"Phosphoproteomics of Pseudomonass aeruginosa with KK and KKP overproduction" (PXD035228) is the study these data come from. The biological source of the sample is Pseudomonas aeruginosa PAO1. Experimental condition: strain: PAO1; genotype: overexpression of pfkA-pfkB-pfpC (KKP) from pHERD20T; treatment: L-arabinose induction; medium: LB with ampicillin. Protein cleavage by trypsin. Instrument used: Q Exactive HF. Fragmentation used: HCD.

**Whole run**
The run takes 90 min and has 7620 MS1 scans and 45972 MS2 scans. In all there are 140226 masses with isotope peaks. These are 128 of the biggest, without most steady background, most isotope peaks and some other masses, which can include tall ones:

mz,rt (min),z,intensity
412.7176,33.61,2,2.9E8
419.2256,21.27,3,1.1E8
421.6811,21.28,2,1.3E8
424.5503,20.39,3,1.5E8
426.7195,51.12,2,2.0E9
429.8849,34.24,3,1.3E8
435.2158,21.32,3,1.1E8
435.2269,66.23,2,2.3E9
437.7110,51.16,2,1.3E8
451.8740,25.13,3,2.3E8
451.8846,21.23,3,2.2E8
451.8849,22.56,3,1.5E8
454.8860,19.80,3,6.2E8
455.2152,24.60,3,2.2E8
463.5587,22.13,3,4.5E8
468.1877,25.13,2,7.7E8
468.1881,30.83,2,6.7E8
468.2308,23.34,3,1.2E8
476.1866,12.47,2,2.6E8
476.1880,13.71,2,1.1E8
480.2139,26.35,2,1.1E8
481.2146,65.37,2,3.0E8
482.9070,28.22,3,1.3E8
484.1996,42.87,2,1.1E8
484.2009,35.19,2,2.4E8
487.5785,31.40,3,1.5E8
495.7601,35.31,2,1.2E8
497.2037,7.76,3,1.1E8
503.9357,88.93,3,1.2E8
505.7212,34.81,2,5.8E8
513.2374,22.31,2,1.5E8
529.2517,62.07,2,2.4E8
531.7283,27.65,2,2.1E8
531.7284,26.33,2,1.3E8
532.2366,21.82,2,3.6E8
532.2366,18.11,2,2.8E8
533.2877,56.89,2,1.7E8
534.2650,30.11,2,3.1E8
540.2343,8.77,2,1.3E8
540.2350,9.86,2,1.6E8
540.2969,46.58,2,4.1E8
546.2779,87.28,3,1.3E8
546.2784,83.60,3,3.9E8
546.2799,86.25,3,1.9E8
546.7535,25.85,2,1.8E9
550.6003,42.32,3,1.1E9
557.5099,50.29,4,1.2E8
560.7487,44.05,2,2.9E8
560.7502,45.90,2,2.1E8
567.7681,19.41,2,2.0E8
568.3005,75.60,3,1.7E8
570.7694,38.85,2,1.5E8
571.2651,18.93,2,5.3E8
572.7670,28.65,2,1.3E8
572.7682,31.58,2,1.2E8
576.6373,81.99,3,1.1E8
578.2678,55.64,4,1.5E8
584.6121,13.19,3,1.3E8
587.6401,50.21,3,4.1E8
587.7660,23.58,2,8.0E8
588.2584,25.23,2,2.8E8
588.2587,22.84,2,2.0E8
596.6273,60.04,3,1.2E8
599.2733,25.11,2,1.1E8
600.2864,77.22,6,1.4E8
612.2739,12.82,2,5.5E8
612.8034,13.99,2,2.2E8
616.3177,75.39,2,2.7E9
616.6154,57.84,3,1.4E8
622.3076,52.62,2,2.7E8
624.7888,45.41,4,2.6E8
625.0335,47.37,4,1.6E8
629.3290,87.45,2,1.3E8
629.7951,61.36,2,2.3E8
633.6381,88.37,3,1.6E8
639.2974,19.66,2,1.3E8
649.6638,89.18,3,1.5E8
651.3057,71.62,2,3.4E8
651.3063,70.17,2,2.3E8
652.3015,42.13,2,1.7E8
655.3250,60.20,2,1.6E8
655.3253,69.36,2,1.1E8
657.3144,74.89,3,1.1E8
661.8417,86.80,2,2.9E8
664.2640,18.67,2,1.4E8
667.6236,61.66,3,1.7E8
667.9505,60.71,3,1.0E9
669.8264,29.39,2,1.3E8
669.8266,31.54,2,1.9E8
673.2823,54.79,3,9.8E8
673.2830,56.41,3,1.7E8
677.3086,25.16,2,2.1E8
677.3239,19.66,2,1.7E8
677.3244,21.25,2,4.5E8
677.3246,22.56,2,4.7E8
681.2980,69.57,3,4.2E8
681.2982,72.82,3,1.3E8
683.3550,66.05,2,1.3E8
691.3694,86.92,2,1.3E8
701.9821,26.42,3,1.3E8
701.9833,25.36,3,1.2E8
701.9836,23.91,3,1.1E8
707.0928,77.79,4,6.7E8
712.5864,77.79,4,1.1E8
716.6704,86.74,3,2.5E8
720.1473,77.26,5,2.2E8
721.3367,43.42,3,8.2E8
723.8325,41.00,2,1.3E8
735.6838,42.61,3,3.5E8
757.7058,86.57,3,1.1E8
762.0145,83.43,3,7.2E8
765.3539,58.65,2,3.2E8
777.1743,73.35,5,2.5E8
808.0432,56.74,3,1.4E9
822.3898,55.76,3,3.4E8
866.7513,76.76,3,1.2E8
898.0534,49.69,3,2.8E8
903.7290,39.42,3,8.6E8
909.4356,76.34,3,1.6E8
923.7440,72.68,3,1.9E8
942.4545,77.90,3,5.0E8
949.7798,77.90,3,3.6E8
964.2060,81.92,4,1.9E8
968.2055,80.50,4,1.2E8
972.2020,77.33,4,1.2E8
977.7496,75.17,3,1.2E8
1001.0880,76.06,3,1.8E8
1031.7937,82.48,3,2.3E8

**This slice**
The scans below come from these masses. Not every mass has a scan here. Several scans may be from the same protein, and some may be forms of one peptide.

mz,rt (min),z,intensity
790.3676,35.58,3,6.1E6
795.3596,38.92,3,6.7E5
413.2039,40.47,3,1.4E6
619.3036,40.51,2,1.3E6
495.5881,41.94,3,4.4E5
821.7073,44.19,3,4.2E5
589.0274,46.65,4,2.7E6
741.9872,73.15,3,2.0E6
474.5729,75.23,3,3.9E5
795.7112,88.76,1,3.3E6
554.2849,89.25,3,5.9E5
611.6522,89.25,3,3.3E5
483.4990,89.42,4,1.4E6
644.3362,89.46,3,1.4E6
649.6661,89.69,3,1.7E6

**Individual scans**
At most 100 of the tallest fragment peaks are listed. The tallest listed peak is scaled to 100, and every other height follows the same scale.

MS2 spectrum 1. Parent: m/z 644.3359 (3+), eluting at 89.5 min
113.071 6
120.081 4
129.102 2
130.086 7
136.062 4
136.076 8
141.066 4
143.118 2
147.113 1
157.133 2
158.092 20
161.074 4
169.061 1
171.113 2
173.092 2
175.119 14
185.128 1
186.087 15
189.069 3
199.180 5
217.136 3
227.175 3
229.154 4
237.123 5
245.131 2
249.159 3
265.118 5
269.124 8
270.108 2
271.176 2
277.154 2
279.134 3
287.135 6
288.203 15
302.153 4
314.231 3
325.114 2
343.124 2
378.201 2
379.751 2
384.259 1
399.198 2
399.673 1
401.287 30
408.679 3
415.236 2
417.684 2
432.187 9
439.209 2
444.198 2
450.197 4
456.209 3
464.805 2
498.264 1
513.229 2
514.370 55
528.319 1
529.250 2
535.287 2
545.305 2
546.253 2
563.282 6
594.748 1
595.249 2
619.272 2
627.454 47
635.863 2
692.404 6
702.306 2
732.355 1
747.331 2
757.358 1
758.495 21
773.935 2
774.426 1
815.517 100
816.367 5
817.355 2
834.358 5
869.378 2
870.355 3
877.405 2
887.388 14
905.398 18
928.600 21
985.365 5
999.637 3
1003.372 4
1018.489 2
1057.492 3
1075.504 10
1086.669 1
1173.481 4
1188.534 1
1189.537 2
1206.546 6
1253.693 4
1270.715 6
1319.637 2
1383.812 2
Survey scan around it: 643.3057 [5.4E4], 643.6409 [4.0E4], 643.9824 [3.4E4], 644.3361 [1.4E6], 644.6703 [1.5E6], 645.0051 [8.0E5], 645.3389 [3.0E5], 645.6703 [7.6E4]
First choice: NATYLDS[+79.9663]SALGMLLLLR
Assignment confidence: very likely, 90%
Close rivals: -
Source protein: STAS-domain containing protein PA14_20770 (PA14_20770, Q02QI1)
Explained peaks: 136.076: imm. Y | 143.118: internal LG-CO | 157.133: internal AL-CO | 158.092: a2+ | 161.074: internal GM-CO | 169.061: b2-NH3+ | 171.113: internal LG | 173.092: internal AT | 175.119: y1+ | 185.128: internal AL | 186.087: b2+ | 189.069: internal GM | 199.180: internal LL-CO | 217.136: internal ML-CO | 227.175: internal LL | 237.123: internal TY-CO | 245.131: internal ML | 249.159: internal YL-CO | 265.118: internal TY | 269.124: b3-H2O+ | 270.108: b3-NH3+ | 271.176: y2-NH3+ | 277.154: internal YL | 287.135: b3+ | 288.203: y2+ | 302.153: internal LGM | 314.231: y5++ | 378.201: internal TYL | 379.751: y6++ | 384.259: y3-NH3+ | 401.287: y3+ | 415.236: internal LGML | 432.187: b4-H2O+ | 450.197: b4+ | 464.805: y8++ | 514.370: y4+ | 535.287: a5+ | 546.253: b5-NH3+ | 563.282: b5+ | 627.454: y5+ | 635.863: y12-H3PO4++ | 692.404: y13-H3PO4++ | 747.331: b7-H3PO4+ | 758.495: y6+ | 773.935: y14-H3PO4++ | 815.517: y7+ | 834.358: b8-H3PO4+ | 905.398: b9-H3PO4+ | 928.600: y8+ | 985.365: b9-H2O+ | 999.637: y9+ | 1003.372: b9+ | 1018.489: b10-H3PO4+ | 1075.504: b11-H3PO4+ | 1086.669: y10+ | 1173.481: b11+ | 1206.546: b12-H3PO4+ | 1270.715: y12-H3PO4+ | 1319.637: b13-H3PO4+ | 1383.812: y13-H3PO4+

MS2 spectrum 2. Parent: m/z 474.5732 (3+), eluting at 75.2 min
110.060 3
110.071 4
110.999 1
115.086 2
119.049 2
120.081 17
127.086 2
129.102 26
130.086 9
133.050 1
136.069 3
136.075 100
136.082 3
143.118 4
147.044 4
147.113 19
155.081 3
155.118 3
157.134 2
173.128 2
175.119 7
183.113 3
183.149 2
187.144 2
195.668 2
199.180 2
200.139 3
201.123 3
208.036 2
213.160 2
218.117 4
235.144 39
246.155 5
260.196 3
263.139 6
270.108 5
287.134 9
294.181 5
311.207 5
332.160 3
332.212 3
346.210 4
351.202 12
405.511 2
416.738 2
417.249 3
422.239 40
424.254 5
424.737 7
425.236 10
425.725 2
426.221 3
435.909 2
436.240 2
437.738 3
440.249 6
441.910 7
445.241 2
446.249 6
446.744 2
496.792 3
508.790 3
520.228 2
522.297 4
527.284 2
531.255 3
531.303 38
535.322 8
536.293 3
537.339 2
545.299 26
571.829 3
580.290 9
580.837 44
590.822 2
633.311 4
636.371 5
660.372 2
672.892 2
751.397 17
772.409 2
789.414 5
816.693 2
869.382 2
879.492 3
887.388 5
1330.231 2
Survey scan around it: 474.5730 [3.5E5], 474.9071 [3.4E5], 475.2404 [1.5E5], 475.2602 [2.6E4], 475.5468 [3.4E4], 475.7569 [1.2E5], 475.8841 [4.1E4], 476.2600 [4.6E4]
First choice: YVS[+79.9663]LKDTIAGFK
Assignment confidence: near certain, 99%
Close rivals: -
Source protein: ATP synthase subunit beta (atpD, Q9HT20)
Explained peaks: 120.081: imm. F | 129.102: y1-H2O+ | 130.086: y1-NH3+ | 136.075: imm. Y | 147.113: y1+ | 235.144: a2+ | 263.139: b2+ | 294.181: y2+ | 332.160: b3-H3PO4+ | 351.202: y3+ | 422.239: y4+ | 440.249: y8++ | 441.910: prec-H3PO4+++ | 445.241: b4-H3PO4+ | 496.792: y9++ | 531.303: y10-H3PO4++ | 535.322: y5+ | 580.290: y10++ | 580.837: y11-H3PO4++ | 636.371: y6+ | 751.397: y7+ | 789.414: b7-H3PO4+ | 869.382: b7-H2O+ | 879.492: y8+ | 887.388: b7+

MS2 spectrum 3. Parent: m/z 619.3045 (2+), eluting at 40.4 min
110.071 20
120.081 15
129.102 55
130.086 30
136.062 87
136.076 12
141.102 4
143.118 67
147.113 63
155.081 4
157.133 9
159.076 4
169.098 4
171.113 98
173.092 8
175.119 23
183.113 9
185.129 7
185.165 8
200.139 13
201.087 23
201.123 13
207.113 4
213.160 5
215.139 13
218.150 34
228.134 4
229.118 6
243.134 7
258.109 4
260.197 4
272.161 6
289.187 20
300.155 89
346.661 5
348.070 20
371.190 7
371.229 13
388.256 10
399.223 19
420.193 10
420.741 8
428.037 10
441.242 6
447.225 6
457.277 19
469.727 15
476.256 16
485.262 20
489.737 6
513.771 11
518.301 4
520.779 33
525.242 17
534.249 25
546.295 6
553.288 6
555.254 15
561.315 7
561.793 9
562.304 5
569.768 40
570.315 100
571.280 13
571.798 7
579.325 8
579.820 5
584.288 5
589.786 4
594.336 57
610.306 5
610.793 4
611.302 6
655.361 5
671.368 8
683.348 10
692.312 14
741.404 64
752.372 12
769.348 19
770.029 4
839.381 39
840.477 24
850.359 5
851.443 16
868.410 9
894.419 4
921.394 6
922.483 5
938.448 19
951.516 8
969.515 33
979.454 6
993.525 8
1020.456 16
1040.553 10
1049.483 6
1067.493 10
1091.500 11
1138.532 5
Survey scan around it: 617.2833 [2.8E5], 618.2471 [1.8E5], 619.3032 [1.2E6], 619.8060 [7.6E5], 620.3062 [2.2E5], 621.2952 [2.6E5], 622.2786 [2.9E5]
First choice: VAEVFHS[+79.9663]VAAK
Assignment confidence: near certain, 99%
Close rivals: -
Source protein: Ubiquinone/menaquinone biosynthesis C-methyltransferase UbiE (ubiE, Q9HUC0)
Explained peaks: 110.071: imm. H | 120.081: imm. F | 129.102: y1-H2O+ | 130.086: y1-NH3+ | 143.118: a2+ | 147.113: y1+ | 171.113: b2+ | 173.092: internal AE-CO | 200.139: y2-H2O+ | 201.087: internal AE | 201.123: y2-NH3+ | 218.150: y2+ | 229.118: internal EV | 272.161: a3+ | 289.187: y3+ | 300.155: b3+ | 346.661: y6++ | 371.229: y4-NH3+ | 388.256: y4+ | 399.223: b4+ | 420.193: y7++ | 420.741: y8-H3PO4++ | 447.225: internal AEVF | 457.277: y5-H3PO4+ | 469.727: y8++ | 485.262: y9-H3PO4++ | 518.301: a5+ | 520.779: y10-H3PO4++ | 525.242: y9-H2O++ | 534.249: y9++ | 546.295: b5+ | 555.254: y5+ | 569.768: y10++ | 570.315: prec-H3PO4++ | 594.336: y6-H3PO4+ | 610.793: prec-NH3++ | 683.348: b6+ | 692.312: y6+ | 741.404: y7-H3PO4+ | 752.372: b7-H3PO4+ | 839.381: y7+ | 840.477: y8-H3PO4+ | 851.443: b8-H3PO4+ | 922.483: b9-H3PO4+ | 938.448: y8+ | 969.515: y9-H3PO4+ | 1020.456: b9+ | 1040.553: y10-H3PO4+ | 1049.483: y9-H2O+ | 1067.493: y9+ | 1091.500: b10+ | 1138.532: y10+

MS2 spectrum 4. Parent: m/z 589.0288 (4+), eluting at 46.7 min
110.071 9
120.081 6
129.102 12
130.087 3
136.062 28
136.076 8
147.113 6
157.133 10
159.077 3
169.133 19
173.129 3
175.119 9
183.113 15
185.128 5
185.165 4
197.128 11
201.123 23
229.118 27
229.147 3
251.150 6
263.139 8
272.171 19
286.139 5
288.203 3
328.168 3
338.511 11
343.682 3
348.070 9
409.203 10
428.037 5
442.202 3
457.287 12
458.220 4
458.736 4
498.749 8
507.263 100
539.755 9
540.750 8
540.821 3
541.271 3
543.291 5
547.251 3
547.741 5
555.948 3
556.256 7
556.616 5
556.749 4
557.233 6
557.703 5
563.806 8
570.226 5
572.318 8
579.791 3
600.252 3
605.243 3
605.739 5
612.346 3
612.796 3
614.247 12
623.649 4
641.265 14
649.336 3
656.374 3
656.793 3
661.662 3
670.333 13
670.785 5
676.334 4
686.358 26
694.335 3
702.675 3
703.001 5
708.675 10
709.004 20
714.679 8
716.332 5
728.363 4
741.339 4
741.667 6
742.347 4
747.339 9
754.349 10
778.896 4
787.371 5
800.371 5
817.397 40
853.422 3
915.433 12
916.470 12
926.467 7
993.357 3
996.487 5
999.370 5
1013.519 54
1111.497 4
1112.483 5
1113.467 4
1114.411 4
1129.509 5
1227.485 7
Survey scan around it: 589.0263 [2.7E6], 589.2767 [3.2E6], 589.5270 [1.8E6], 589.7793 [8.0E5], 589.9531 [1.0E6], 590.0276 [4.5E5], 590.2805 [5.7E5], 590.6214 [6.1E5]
First choice: LDGTS[+79.9663]DKTGTGNLPVMNDGKPR
Assignment confidence: toss-up, 55%
Close rivals: LDGT[+79.9663]SDKTGTGNLPVMNDGKPR (toss-up, 45%)
Source protein: Porin D (oprD, P32722)
Explained peaks for the first candidate: 159.077: internal GT | 169.133: internal PV-CO | 175.119: y1+ | 197.128: internal PV | 201.123: a2+ | 229.118: b2+ | 229.147: y4++ | 272.171: y2+ | 286.139: b3+ | 328.168: internal PVM | 338.511: y9+++ | 343.682: y6++ | 409.203: y7++ | 457.287: y4+ | 458.736: y8++ | 498.749: y9-NH3++ | 507.263: y9++ | 563.806: y10++ | 572.318: y5+ | 605.243: b12-H2O++ | 605.739: b12-NH3++ | 614.247: b12++ | 649.336: y12++ | 670.333: b14-H3PO4++ | 670.785: b13++ | 686.358: y6+ | 747.339: y21+++ | 778.896: y15++ | 800.371: b8-H3PO4+ | 817.397: y7+ | 916.470: y8+ | 996.487: y9-NH3+ | 1013.519: y9+ | 1111.497: y21-H2O++ | 1129.509: b12-H3PO4+ | 1227.485: b12+

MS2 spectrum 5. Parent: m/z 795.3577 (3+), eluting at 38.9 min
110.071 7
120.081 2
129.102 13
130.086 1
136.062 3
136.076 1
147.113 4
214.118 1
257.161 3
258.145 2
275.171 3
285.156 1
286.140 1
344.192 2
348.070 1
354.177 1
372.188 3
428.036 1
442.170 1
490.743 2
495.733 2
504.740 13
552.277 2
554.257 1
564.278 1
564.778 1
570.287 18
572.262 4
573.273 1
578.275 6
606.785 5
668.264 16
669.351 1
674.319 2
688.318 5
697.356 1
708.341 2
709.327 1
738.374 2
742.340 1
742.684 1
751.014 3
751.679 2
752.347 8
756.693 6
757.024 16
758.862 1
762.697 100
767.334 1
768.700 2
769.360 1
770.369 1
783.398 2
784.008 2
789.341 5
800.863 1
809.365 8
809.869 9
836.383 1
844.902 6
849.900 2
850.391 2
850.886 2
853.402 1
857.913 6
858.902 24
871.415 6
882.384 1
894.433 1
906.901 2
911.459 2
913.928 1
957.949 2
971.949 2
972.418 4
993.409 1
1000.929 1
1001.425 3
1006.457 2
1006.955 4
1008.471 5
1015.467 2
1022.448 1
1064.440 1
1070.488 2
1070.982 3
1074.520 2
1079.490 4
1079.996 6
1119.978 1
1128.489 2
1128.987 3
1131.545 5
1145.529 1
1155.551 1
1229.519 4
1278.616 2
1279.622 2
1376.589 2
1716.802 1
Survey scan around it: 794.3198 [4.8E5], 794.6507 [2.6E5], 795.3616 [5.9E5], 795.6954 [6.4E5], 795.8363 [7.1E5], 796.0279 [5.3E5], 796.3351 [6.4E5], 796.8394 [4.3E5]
First choice: KGADAEPTTHFGYQNVPES[+79.9663]QK
Assignment confidence: near certain, 99%
Close rivals: -
Source protein: Ubiquinone/menaquinone biosynthesis C-methyltransferase UbiE (ubiE, Q9HUC0)
Explained peaks: 110.071: imm. H | 120.081: b3-H2O++ | 129.102: y1-H2O+ | 130.086: y1-NH3+ | 136.076: imm. Y | 147.113: y1+ | 214.118: internal NV | 257.161: b3+ | 258.145: y2-NH3+ | 275.171: y2+ | 344.192: y3-H3PO4+ | 354.177: b4-H2O+ | 372.188: b4+ | 442.170: y3+ | 495.733: b10-H2O++ | 504.740: b10++ | 554.257: b6-H2O+ | 570.287: y5-H3PO4+ | 572.262: b6+ | 578.275: b11++ | 606.785: b12++ | 668.264: y5+ | 669.351: y6-H3PO4+ | 688.318: b13++ | 708.341: y12-H3PO4++ | 752.347: b14++ | 758.862: y13-H3PO4++ | 762.697: prec-H3PO4+++ | 767.334: y6+ | 770.369: b8+ | 783.398: y7-H3PO4+ | 809.365: b15++ | 809.869: b15++ 13C | 849.900: b16-H2O++ | 850.391: b16-NH3++ | 850.886: b16-NH3++ 13C | 853.402: b9-H2O+ | 857.913: y15-H3PO4++ | 858.902: b16++ | 871.415: b9+ | 906.901: y15++ | 911.459: y8-H3PO4+ | 957.949: y17-H3PO4++ | 971.949: b18++ | 1006.457: b19-H3PO4++ | 1006.955: b19-H3PO4++ 13C | 1008.471: b10+ | 1015.467: y18-H3PO4++ | 1070.488: b20-H3PO4++ | 1070.982: b20-H3PO4++ 13C | 1074.520: y9-H3PO4+ | 1079.490: y20-H3PO4++ | 1079.996: y20-H3PO4++ 13C | 1119.978: y20-NH3++ | 1128.489: y20++ | 1128.987: y20++ 13C | 1131.545: y10-H3PO4+ | 1155.551: b11+ | 1229.519: y10+ | 1278.616: y11-H3PO4+ | 1279.622: y11-H3PO4+ 13C | 1376.589: y11+ | 1716.802: b16+

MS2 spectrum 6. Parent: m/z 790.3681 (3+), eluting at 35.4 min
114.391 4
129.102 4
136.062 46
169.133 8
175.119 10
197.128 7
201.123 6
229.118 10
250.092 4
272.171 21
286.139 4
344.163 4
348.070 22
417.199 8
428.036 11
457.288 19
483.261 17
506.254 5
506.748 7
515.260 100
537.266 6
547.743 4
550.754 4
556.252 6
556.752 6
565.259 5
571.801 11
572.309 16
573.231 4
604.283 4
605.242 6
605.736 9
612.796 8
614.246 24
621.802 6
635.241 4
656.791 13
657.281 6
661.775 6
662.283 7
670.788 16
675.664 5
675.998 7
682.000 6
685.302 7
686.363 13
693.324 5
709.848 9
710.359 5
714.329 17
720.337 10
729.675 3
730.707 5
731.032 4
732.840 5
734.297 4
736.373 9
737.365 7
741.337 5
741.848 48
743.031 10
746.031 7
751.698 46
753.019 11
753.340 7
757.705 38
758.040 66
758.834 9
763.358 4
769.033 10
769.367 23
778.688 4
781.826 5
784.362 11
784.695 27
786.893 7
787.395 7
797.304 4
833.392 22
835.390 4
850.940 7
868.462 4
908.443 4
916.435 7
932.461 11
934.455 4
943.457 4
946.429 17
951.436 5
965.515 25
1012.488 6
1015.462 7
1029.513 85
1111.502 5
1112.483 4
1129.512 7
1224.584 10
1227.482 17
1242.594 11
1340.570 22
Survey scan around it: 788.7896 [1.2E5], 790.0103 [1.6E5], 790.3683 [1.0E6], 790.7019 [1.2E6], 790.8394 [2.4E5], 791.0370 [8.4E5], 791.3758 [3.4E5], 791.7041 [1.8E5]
First choice: LDGT[+79.9663]SDKTGTGNLPVM[+15.9949]NDGKPR
Assignment confidence: toss-up, 50%
Close rivals: LDGTS[+79.9663]DKTGTGNLPVM[+15.9949]NDGKPR (toss-up, 45%)
Source protein: Porin D (oprD, P32722)
Explained peaks for the first candidate: 169.133: internal PV-CO | 175.119: y1+ | 197.128: internal PV | 201.123: a2+ | 229.118: b2+ | 272.171: y2+ | 286.139: b3+ | 344.163: internal PVM[+15.9949] | 417.199: y7++ | 457.288: y4+ | 483.261: y9-CH4SO++ | 506.254: y9-H2O++ | 506.748: y9-NH3++ | 515.260: y9++ | 565.259: b12-H3PO4++ | 571.801: y10++ | 572.309: y5+ | 573.231: internal PVM[+15.9949]ND | 605.242: b12-H2O++ | 605.736: b12-NH3++ | 614.246: b12++ | 621.802: b13-H3PO4++ | 670.788: b13++ | 686.363: y6+ | 714.329: y20+++ | 736.373: y14++ | 757.705: prec-H3PO4+++ | 758.040: prec-H3PO4+++ 13C | 769.033: prec-CH4SO+++ | 769.367: prec-CH4SO+++ 13C | 784.362: prec-H2O+++ | 784.695: prec-NH3+++ | 786.893: y15++ | 787.395: y15++ 13C | 797.304: b7+ | 833.392: y7+ | 850.940: y16++ | 868.462: y8-CH4SO+ | 932.461: y8+ | 943.457: y18-NH3++ | 965.515: y9-CH4SO+ | 1012.488: y9-NH3+ | 1015.462: b11-H3PO4+ | 1029.513: y9+ | 1129.512: b12-H3PO4+ | 1227.482: b12+ | 1242.594: b13-H3PO4+ | 1340.570: b13+

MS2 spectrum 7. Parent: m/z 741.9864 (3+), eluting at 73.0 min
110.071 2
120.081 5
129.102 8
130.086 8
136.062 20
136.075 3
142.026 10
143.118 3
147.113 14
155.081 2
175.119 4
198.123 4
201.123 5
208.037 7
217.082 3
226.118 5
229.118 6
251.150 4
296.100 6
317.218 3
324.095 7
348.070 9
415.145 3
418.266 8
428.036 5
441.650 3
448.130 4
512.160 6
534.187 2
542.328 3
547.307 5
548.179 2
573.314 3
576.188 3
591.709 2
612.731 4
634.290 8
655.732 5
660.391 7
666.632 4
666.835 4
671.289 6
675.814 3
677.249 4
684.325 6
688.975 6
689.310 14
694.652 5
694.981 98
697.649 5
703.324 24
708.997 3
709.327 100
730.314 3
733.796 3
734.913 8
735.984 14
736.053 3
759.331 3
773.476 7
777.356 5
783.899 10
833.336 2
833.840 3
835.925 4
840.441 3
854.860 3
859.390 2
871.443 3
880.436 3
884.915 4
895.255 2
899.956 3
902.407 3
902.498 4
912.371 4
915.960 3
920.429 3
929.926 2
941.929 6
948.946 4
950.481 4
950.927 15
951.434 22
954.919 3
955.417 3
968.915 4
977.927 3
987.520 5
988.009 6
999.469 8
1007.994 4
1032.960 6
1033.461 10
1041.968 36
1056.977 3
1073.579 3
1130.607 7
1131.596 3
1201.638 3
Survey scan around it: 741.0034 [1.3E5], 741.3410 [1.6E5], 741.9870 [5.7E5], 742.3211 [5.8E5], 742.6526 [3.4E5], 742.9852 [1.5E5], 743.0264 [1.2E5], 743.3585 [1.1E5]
First choice: EAPS[+79.9663]Y[+79.9663]ADQAGGNELLETGIK via the M+1 peak
Assignment confidence: very likely, 85%
Close rivals: -
Source protein: ATP synthase subunit beta (atpD, Q9HT20)
Explained peaks: 129.102: y1-H2O+ | 130.086: y1-NH3+ | 136.075: imm. Y | 147.113: y1+ | 201.123: y4-NH3++ | 317.218: y3+ | 418.266: y4+ | 547.307: y5+ | 660.391: y6+ | 773.476: y7+ | 1073.579: y10+ | 1130.607: y11+ | 1201.638: y12+

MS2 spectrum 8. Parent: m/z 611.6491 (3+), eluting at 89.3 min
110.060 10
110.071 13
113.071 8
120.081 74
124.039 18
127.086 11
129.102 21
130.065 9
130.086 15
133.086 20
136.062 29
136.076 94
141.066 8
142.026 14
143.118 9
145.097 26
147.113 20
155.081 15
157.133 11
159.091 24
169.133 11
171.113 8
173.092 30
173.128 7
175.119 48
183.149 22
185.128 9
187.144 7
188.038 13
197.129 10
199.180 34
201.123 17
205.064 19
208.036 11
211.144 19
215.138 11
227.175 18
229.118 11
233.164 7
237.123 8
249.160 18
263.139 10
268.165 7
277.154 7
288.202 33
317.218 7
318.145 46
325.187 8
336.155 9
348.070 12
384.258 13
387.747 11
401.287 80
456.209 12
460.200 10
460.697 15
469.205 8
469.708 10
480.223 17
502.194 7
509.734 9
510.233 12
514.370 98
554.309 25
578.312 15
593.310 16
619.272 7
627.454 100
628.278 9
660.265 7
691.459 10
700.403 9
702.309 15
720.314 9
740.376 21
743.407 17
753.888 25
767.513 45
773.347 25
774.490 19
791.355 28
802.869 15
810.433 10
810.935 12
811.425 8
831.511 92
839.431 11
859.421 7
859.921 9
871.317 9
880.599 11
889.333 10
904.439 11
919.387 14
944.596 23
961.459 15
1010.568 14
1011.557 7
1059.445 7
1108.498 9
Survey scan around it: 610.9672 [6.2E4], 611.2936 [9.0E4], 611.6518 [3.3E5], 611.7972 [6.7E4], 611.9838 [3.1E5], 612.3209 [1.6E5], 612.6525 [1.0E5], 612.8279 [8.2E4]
Relative to scan 1, the neutral mass is about 98.06 Da lighter. The peaks in common include that scan's y1+, y2+, y3+, y4+ and y5+.
First choice: ATYLDS[+79.9663]SALGM[+15.9949]LLLLR
Assignment confidence: very likely, 85%
Close rivals: ATYLDSS[+79.9663]ALGM[+15.9949]LLLLR (long shot, 15%)
Source protein: STAS-domain containing protein PA14_20770 (PA14_20770, Q02QI1)
Explained peaks for the first candidate: 136.076: imm. Y | 143.118: internal LG-CO | 145.097: a2+ | 155.081: b2-H2O+ | 157.133: internal AL-CO | 171.113: internal LG | 173.092: b2+ | 175.119: y1+ | 185.128: internal AL | 199.180: internal LL-CO | 201.123: internal LD-CO | 205.064: internal GM[+15.9949] | 227.175: internal LL | 229.118: internal LD | 249.160: internal YL-CO | 277.154: internal YL | 288.202: y2+ | 318.145: b3-H2O+ | 336.155: b3+ | 384.258: y3-NH3+ | 387.747: y6++ | 401.287: y3+ | 514.370: y4+ | 627.454: y5+ | 700.403: y13-H3PO4++ | 720.314: b7-H3PO4+ | 767.513: y7-CH4SO+ | 774.490: y6+ | 791.355: b8-H3PO4+ | 831.511: y7+ | 871.317: b8-H2O+ | 880.599: y8-CH4SO+ | 889.333: b8+ | 904.439: b9-H3PO4+ | 944.596: y8+ | 961.459: b10-H3PO4+ | 1059.445: b10+ | 1108.498: b11-H3PO4+

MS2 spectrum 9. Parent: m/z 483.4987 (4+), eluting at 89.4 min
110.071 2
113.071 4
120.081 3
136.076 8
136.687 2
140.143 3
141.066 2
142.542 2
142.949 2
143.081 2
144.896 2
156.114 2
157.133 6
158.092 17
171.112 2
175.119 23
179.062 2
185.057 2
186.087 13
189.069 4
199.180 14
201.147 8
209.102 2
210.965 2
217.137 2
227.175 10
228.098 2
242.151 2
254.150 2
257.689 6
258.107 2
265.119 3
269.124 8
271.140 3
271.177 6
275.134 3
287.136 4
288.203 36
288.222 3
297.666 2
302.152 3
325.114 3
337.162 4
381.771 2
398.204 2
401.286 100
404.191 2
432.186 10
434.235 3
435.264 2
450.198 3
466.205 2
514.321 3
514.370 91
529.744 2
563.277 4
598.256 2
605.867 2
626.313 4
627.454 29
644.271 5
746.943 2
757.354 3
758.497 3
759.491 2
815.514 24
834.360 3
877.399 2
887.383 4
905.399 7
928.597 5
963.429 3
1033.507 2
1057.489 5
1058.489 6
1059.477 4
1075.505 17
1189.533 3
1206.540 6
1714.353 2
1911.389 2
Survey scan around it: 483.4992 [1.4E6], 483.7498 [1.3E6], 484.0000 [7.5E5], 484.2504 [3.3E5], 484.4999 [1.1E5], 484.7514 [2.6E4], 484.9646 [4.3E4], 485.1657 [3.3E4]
The same neutral mass as scan 1, in a different charge state and at about the same time. The peaks in common include scan 1's y1+, y2+, y3+, y4+, y5+, y6+, y7+ and y8+.
First choice: NATYLDS[+79.9663]SALGMLLLLR
Assignment confidence: likely, 70%
Close rivals: NATYLDSS[+79.9663]ALGMLLLLR (long shot, 30%)
Source protein: STAS-domain containing protein PA14_20770 (PA14_20770, Q02QI1)
Explained peaks for the first candidate: 136.076: imm. Y | 158.092: a2+ | 171.112: internal LG | 175.119: y1+ | 186.087: b2+ | 189.069: internal GM | 199.180: internal LL-CO | 201.147: y3++ | 227.175: internal LL | 242.151: internal ALG | 257.689: y4++ | 265.119: internal TY | 269.124: b3-H2O+ | 271.177: y2-NH3+ | 287.136: b3+ | 288.203: y2+ | 302.152: internal LGM | 401.286: y3+ | 432.186: b4-H2O+ | 450.198: b4+ | 514.370: y4+ | 563.277: b5+ | 627.454: y5+ | 758.497: y6+ | 815.514: y7+ | 834.360: b8-H3PO4+ | 905.399: b9-H3PO4+ | 928.597: y8+ | 1075.505: b11-H3PO4+ | 1206.540: b12-H3PO4+

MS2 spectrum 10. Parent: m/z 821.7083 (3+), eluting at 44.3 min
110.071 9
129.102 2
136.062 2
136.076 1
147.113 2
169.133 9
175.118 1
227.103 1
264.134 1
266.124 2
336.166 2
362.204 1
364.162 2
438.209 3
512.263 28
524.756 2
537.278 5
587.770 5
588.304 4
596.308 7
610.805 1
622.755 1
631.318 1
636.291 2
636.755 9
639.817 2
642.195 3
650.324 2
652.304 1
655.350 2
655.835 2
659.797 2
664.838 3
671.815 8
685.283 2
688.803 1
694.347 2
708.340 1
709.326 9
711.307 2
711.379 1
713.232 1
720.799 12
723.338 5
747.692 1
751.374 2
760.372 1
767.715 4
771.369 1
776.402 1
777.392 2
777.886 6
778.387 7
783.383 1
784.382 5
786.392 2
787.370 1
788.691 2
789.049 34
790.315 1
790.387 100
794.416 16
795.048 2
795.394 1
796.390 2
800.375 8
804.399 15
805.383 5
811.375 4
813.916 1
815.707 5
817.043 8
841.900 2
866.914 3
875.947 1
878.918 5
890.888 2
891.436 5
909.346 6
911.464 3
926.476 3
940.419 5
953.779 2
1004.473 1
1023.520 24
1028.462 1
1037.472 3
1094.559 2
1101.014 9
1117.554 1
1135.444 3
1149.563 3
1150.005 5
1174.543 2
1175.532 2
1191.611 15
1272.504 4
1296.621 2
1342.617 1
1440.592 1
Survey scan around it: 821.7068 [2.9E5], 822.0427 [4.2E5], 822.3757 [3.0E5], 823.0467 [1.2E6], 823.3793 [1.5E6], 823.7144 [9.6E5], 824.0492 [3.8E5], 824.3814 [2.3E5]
First choice: [+42.0106]-M[+15.9949]RT[+79.9663]DAPVPEHPAPPSSPASPQR
Assignment confidence: very likely, 90%
Close rivals: -
Source protein: Phosphatidylglycerol lysyltransferase (PA0920, Q9I537)
Explained peaks: 110.071: imm. H | 175.118: y1+ | 227.103: internal PE | 364.162: internal PEH | 512.263: y10++ | 587.770: b10-H3PO4++ | 596.308: y12++ | 636.291: b11-H3PO4++ | 636.755: b10++ | 642.195: b4+ | 655.350: y6+ | 655.835: y13-H2O++ | 664.838: y13++ | 671.815: b12-H3PO4++ | 685.283: b11++ | 713.232: b5+ | 720.799: b12++ | 777.886: y15++ | 778.387: y15++ 13C | 789.049: prec-H3PO4+++ | 800.375: prec-CH4SO+++ | 811.375: b7-H3PO4+ | 815.707: prec-H2O+++ | 875.947: y17++ | 909.346: b7+ | 911.464: y18++ | 926.476: y9+ | 1023.520: y10+ | 1037.472: b9-H3PO4+ | 1094.559: y11+ | 1135.444: b9+ | 1191.611: y12+ | 1272.504: b10+ | 1342.617: b12-H3PO4+ | 1440.592: b12+

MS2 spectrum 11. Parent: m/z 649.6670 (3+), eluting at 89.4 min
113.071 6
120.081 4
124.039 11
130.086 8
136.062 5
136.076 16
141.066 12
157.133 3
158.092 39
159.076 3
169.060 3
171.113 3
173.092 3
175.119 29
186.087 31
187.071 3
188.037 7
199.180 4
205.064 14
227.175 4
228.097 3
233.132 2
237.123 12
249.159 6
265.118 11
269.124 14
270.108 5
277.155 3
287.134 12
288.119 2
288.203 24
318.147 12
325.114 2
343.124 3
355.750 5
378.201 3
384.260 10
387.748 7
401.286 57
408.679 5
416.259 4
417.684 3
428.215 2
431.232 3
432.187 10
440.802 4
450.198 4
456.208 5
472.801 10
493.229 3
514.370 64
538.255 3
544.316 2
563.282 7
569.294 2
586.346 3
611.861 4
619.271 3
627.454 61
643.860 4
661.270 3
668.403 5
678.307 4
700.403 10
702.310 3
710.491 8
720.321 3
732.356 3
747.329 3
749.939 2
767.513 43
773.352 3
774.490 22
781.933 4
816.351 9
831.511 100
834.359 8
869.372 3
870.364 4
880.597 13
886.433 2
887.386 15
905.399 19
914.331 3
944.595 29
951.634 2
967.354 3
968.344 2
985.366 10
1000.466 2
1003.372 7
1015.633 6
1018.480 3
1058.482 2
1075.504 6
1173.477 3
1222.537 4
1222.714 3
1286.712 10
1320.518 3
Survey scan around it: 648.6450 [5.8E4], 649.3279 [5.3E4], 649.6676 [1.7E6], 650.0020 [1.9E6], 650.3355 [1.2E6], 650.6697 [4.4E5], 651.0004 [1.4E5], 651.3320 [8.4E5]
Relative to scan 1, the neutral mass is about 15.99 Da heavier. The peaks in common include that scan's b5+, b9+, b11+, y1+, y2+, y3+, y4+ and y5+. Shifted by that mass, divided by the ion's charge: that scan's y6+ to 774.490, y6++ to 387.748, y7+ to 831.511, y8+ to 944.595, y8++ to 472.801.
First choice: NATYLDS[+79.9663]SALGM[+15.9949]LLLLR
Assignment confidence: very likely, 85%
Close rivals: -
Source protein: STAS-domain containing protein PA14_20770 (PA14_20770, Q02QI1)
Explained peaks: 136.076: imm. Y | 141.066: internal SA-H2O | 158.092: a2+ | 159.076: internal SA | 169.060: b2-NH3+ | 171.113: internal LG | 173.092: internal AT | 175.119: y1+ | 186.087: b2+ | 199.180: internal LL-CO | 205.064: internal GM[+15.9949] | 227.175: internal LL | 237.123: internal TY-CO | 249.159: internal YL-CO | 265.118: internal TY | 269.124: b3-H2O+ | 270.108: b3-NH3+ | 277.155: internal YL | 287.134: b3+ | 288.203: y2+ | 318.147: internal LGM[+15.9949] | 355.750: y6-CH4SO++ | 378.201: internal TYL | 384.260: y3-NH3+ | 387.748: y6++ | 401.286: y3+ | 416.259: y7++ | 431.232: internal LGM[+15.9949]L | 432.187: b4-H2O+ | 440.802: y8-CH4SO++ | 450.198: b4+ | 472.801: y8++ | 493.229: internal TYLD | 514.370: y4+ | 563.282: b5+ | 586.346: y11-H3PO4++ | 627.454: y5+ | 643.860: y12-H3PO4++ | 678.307: b6+ | 700.403: y13-H3PO4++ | 710.491: y6-CH4SO+ | 747.329: b7-H3PO4+ | 767.513: y7-CH4SO+ | 774.490: y6+ | 781.933: y14-H3PO4++ | 831.511: y7+ | 834.359: b8-H3PO4+ | 880.597: y8-CH4SO+ | 905.399: b9-H3PO4+ | 914.331: b8-H2O+ | 944.595: y8+ | 951.634: y9-CH4SO+ | 985.366: b9-H2O+ | 1003.372: b9+ | 1015.633: y9+ | 1018.480: b10-H3PO4+ | 1075.504: b11-H3PO4+ | 1173.477: b11+ | 1222.537: b12-H3PO4+ | 1286.712: y12-H3PO4+ | 1320.518: b12+

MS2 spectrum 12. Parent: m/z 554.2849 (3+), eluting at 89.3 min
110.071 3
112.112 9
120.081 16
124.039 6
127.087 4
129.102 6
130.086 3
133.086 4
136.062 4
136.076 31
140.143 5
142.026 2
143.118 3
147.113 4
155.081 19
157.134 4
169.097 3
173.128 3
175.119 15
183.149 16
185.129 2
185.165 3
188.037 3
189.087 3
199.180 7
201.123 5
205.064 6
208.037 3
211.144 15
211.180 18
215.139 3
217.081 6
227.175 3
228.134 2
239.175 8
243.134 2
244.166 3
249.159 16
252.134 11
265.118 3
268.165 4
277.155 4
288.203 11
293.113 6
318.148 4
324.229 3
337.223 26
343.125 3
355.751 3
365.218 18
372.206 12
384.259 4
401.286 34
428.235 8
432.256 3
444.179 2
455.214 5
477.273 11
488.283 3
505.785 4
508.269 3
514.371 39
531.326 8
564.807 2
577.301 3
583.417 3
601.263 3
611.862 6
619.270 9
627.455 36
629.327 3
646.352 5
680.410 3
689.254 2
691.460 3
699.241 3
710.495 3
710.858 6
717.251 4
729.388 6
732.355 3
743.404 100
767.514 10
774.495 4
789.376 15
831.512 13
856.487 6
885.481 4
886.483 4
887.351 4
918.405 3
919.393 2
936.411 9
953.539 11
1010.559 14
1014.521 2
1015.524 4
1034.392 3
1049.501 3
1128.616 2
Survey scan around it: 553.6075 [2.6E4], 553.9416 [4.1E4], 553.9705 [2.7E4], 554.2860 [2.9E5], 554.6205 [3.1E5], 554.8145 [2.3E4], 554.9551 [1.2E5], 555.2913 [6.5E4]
Compared with scan 8, this peptide measures about 172.09 Da lighter. The two peak together, so the shorter may have broken off the longer in the ion source. The peaks in common include that scan's y1+, y2+, y3+, y4+, y5+, y6+ and y7+. Moved by the same mass: that scan's b8+ to 717.251 (b6+ here), b10+ to 887.351 (b8+ here).
First choice: YLDS[+79.9663]SALGM[+15.9949]LLLLR
Assignment confidence: likely, 65%
Close rivals: YLDSS[+79.9663]ALGM[+15.9949]LLLLR (long shot, 35%)
Source protein: STAS-domain containing protein PA14_20770 (PA14_20770, Q02QI1)
Explained peaks for the first candidate: 136.076: imm. Y | 175.119: y1+ | 249.159: a2+ | 277.155: b2+ | 288.203: y2+ | 318.148: internal LGM[+15.9949] | 384.259: y3-NH3+ | 401.286: y3+ | 514.371: y4+ | 619.270: b6-H3PO4+ | 627.455: y5+ | 689.254: a6+ | 699.241: b6-H2O+ | 710.495: y6-CH4SO+ | 717.251: b6+ | 732.355: b7-H3PO4+ | 767.514: y7-CH4SO+ | 774.495: y6+ | 789.376: b8-H3PO4+ | 831.512: y7+ | 887.351: b8+ | 936.411: b9-H3PO4+ | 1034.392: b9+ | 1049.501: b10-H3PO4+

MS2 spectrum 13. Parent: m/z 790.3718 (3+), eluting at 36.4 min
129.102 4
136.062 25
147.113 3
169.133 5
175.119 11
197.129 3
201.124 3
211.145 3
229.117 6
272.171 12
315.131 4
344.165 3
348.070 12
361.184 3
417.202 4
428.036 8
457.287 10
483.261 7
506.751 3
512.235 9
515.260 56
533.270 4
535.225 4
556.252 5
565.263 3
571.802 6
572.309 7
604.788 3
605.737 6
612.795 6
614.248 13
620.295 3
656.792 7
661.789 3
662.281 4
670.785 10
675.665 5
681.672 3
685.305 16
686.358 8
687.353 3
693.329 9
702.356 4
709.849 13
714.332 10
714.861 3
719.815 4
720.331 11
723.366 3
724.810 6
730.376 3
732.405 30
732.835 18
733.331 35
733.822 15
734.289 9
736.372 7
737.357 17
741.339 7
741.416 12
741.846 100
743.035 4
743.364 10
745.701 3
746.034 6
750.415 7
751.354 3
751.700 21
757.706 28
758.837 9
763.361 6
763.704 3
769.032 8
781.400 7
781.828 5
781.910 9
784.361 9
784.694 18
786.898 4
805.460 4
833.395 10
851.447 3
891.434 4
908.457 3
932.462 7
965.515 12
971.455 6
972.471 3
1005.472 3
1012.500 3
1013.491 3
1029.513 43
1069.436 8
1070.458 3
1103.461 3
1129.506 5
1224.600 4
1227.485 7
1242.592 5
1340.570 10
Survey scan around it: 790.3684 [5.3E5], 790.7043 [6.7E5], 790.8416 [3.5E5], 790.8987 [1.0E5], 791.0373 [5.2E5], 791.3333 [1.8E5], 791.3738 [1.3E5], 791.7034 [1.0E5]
First choice: LDGTS[+79.9663]DKTGTGNLPVM[+15.9949]NDGKPR
Assignment confidence: toss-up, 45%
Close rivals: LDGT[+79.9663]SDKTGTGNLPVM[+15.9949]NDGKPR (toss-up, 45%)
Source protein: Porin D (oprD, P32722)
Explained peaks for the first candidate: 175.119: y1+ | 201.124: a2+ | 229.117: b2+ | 272.171: y2+ | 344.165: internal PVM[+15.9949] | 417.202: y7++ | 457.287: y4+ | 483.261: y9-CH4SO++ | 506.751: y9-NH3++ | 515.260: y9++ | 565.263: b12-H3PO4++ | 571.802: y10++ | 572.309: y5+ | 605.737: b12-NH3++ | 614.248: b12++ | 661.789: b13-H2O++ | 662.281: b13-NH3++ | 670.785: b13++ | 686.358: y6+ | 714.332: y20+++ | 736.372: y14++ | 757.706: prec-H3PO4+++ | 769.032: prec-CH4SO+++ | 784.361: prec-H2O+++ | 784.694: prec-NH3+++ | 786.898: y15++ | 833.395: y7+ | 908.457: y17++ | 932.462: y8+ | 965.515: y9-CH4SO+ | 1012.500: y9-NH3+ | 1029.513: y9+ | 1129.506: b12-H3PO4+ | 1227.485: b12+ | 1242.592: b13-H3PO4+ | 1340.570: b13+

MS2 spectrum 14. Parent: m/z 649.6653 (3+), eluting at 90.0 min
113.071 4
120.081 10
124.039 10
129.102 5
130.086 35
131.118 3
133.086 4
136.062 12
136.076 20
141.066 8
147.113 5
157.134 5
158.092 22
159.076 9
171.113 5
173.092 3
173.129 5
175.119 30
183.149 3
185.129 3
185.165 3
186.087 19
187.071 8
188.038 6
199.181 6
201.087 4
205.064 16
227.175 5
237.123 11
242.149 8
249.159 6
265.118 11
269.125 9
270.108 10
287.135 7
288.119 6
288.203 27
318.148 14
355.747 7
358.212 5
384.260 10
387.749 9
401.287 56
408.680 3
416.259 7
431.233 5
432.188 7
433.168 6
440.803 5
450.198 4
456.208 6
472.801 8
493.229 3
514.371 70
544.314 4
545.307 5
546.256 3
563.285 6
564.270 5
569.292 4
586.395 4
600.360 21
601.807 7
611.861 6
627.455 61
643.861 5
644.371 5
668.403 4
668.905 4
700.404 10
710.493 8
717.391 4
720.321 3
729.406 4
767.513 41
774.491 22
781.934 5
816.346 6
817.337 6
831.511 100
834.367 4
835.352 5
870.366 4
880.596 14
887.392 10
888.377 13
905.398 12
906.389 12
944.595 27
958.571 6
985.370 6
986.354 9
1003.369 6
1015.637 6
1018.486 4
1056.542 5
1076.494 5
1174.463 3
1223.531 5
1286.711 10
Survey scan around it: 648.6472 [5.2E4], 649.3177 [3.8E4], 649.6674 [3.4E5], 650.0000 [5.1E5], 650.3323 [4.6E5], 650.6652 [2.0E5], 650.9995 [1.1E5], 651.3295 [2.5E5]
Same precursor as scan 11. Shared peaks include that scan's y5+, y6+, y6++, y7+, y7++, y8+, y8++ and y9+.
First choice: NATYLDS[+79.9663]SALGM[+15.9949]LLLLR
Assignment confidence: very likely, 85%
Close rivals: NATYLDSS[+79.9663]ALGM[+15.9949]LLLLR (long shot, 10%)
Source protein: STAS-domain containing protein PA14_20770 (PA14_20770, Q02QI1)
Explained peaks for the first candidate: 136.076: imm. Y | 141.066: internal SA-H2O | 157.134: internal AL-CO | 158.092: a2+ | 159.076: internal SA | 171.113: internal LG | 173.092: internal AT | 175.119: y1+ | 185.129: internal AL | 186.087: b2+ | 199.181: internal LL-CO | 205.064: internal GM[+15.9949] | 227.175: internal LL | 237.123: internal TY-CO | 242.149: internal ALG | 265.118: internal TY | 269.125: b3-H2O+ | 270.108: b3-NH3+ | 287.135: b3+ | 288.203: y2+ | 318.148: internal LGM[+15.9949] | 355.747: y6-CH4SO++ | 384.260: y3-NH3+ | 387.749: y6++ | 401.287: y3+ | 416.259: y7++ | 431.233: internal LGM[+15.9949]L | 432.188: b4-H2O+ | 433.168: b4-NH3+ | 440.803: y8-CH4SO++ | 450.198: b4+ | 472.801: y8++ | 493.229: internal TYLD | 514.371: y4+ | 546.256: b5-NH3+ | 563.285: b5+ | 627.455: y5+ | 643.861: y12-H3PO4++ | 700.404: y13-H3PO4++ | 710.493: y6-CH4SO+ | 767.513: y7-CH4SO+ | 774.491: y6+ | 781.934: y14-H3PO4++ | 831.511: y7+ | 834.367: b8-H3PO4+ | 880.596: y8-CH4SO+ | 905.398: b9-H3PO4+ | 944.595: y8+ | 985.370: b9-H2O+ | 986.354: b9-NH3+ | 1003.369: b9+ | 1015.637: y9+ | 1018.486: b10-H3PO4+ | 1286.711: y12-H3PO4+

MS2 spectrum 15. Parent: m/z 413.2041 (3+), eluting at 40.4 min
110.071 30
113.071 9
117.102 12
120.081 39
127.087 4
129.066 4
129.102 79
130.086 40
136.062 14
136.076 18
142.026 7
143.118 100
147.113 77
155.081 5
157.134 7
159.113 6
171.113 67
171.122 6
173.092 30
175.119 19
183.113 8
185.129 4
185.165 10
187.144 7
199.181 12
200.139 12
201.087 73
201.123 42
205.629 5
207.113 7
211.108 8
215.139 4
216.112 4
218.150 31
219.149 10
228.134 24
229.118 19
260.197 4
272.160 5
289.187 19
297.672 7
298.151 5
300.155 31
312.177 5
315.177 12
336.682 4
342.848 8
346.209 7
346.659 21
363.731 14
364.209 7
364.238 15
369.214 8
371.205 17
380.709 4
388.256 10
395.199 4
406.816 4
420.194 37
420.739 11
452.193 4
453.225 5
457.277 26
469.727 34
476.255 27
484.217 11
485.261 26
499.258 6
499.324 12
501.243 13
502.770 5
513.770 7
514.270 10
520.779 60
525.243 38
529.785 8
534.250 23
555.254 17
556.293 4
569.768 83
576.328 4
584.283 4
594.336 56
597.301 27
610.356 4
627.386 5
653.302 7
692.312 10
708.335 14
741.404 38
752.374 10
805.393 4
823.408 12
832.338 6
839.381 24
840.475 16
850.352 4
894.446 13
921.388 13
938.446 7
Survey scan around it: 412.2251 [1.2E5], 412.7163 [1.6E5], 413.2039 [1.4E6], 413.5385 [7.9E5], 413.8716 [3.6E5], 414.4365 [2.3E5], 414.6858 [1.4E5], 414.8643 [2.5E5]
Same neutral mass as scan 3, at another charge and at about the same time. The peaks in common include that scan's y6+, y6++, y7+, y7++, y8+, y8++, y9++ and y10++.
First choice: VAEVFHS[+79.9663]VAAK
Assignment confidence: near certain, 99%
Close rivals: -
Source protein: Ubiquinone/menaquinone biosynthesis C-methyltransferase UbiE (ubiE, Q9HUC0)
Explained peaks: 110.071: imm. H | 120.081: imm. F | 129.102: y1-H2O+ | 130.086: y1-NH3+ | 143.118: a2+ | 147.113: y1+ | 171.113: b2+ | 173.092: internal AE-CO | 200.139: y2-H2O+ | 201.087: internal AE | 201.123: y2-NH3+ | 211.108: internal EV-H2O | 218.150: y2+ | 229.118: internal EV | 272.160: a3+ | 289.187: y3+ | 297.672: y6-H3PO4++ | 300.155: b3+ | 346.659: y6++ | 371.205: y7-H3PO4++ | 388.256: y4+ | 420.194: y7++ | 420.739: y8-H3PO4++ | 457.277: y5-H3PO4+ | 469.727: y8++ | 485.261: y9-H3PO4++ | 520.779: y10-H3PO4++ | 525.243: y9-H2O++ | 534.250: y9++ | 555.254: y5+ | 569.768: y10++ | 594.336: y6-H3PO4+ | 692.312: y6+ | 741.404: y7-H3PO4+ | 752.374: b7-H3PO4+ | 832.338: b7-H2O+ | 839.381: y7+ | 840.475: y8-H3PO4+ | 850.352: b7+ | 938.446: y8+

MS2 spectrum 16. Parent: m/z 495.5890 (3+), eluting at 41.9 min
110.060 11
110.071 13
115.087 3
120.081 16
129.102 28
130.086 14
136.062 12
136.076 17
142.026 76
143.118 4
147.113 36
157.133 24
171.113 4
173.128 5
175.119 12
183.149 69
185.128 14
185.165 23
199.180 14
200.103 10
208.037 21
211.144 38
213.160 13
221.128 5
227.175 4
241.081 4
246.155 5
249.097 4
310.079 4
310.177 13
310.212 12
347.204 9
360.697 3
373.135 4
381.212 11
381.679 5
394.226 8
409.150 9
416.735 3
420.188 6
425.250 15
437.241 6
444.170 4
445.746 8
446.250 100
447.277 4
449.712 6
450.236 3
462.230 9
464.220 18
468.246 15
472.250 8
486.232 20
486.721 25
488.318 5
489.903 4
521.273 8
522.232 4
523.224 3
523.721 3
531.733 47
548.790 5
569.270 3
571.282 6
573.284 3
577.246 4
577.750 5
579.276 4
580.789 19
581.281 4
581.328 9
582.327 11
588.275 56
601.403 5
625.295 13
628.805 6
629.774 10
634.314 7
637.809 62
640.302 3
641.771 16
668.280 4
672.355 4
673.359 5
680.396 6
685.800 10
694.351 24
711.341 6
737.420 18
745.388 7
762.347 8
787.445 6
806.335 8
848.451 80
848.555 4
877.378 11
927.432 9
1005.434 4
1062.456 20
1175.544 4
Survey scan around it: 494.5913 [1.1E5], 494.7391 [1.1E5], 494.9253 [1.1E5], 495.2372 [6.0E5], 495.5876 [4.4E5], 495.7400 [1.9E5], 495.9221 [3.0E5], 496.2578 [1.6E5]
First choice: PLVIGQDHYDTAR
Assignment confidence: near certain, 99%
Close rivals: -
Source protein: ATP synthase subunit beta (atpD, Q9HT20)
Explained peaks: 110.071: imm. H | 136.076: imm. Y | 175.119: y1+ | 183.149: a2+ | 211.144: b2+ | 246.155: y2+ | 310.212: b3+ | 347.204: y3+ | 381.679: y6++ | 462.230: y4+ | 523.224: y9-NH3++ | 523.721: y9-NH3++ 13C | 531.733: y9++ | 588.275: y10++ | 625.295: y5+ | 628.805: y11-H2O++ | 637.809: y11++ | 694.351: y12++ | 762.347: y6+ | 877.378: y7+ | 1005.434: y8+ | 1062.456: y9+ | 1175.544: y10+

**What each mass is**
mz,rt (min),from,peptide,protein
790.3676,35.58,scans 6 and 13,LDGT[+79.9663]SDKTGTGNLPVM[+15.9949]NDGKPR (site uncertain),oprD
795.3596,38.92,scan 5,KGADAEPTTHFGYQNVPES[+79.9663]QK,ubiE
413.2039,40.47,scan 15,VAEVFHS[+79.9663]VAAK,ubiE
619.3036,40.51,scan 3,VAEVFHS[+79.9663]VAAK,ubiE
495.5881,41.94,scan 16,PLVIGQDHYDTAR,atpD
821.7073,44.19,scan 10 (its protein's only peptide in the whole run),[+42.0106]-M[+15.9949]RT[+79.9663]DAPVPEHPAPPSSPASPQR,Phosphatidylglycerol lysyltransferase (Q9I537) (rests on one peptide)
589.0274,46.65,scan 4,LDGTS[+79.9663]DKTGTGNLPVMNDGKPR (site uncertain),oprD
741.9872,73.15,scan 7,EAPS[+79.9663]Y[+79.9663]ADQAGGNELLETGIK via the M+1 peak,atpD
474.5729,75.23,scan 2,YVS[+79.9663]LKDTIAGFK,atpD
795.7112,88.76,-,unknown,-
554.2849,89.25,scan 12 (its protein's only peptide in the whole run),YLDS[+79.9663]SALGM[+15.9949]LLLLR (site uncertain),PA14_20770 (rests on one peptide)
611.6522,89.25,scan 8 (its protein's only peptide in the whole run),ATYLDS[+79.9663]SALGM[+15.9949]LLLLR (site uncertain),PA14_20770 (rests on one peptide)
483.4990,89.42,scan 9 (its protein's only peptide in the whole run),NATYLDS[+79.9663]SALGMLLLLR (site uncertain),PA14_20770 (rests on one peptide)
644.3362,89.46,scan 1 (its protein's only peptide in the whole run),NATYLDS[+79.9663]SALGMLLLLR,PA14_20770 (rests on one peptide)
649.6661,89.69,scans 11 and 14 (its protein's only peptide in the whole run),NATYLDS[+79.9663]SALGM[+15.9949]LLLLR (site uncertain),PA14_20770 (rests on one peptide)

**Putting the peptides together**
- Scans 1, 8, 9, 11, 12 and 14: 3 peptides of STAS-domain containing protein PA14_20770 (PA14_20770, Q02QI1). These scans cover residues 50-66 of its 101 residues.
- Scans 2, 7 and 16: 3 peptides of ATP synthase subunit beta (atpD, Q9HT20). These scans cover residues 111-130, 345-357 and 416-427 of its 458 residues.
- Scans 3, 5 and 15: 2 peptides of Ubiquinone/menaquinone biosynthesis C-methyltransferase UbiE (ubiE, Q9HUC0). These scans cover residues 6-26 and 30-40 of its 256 residues.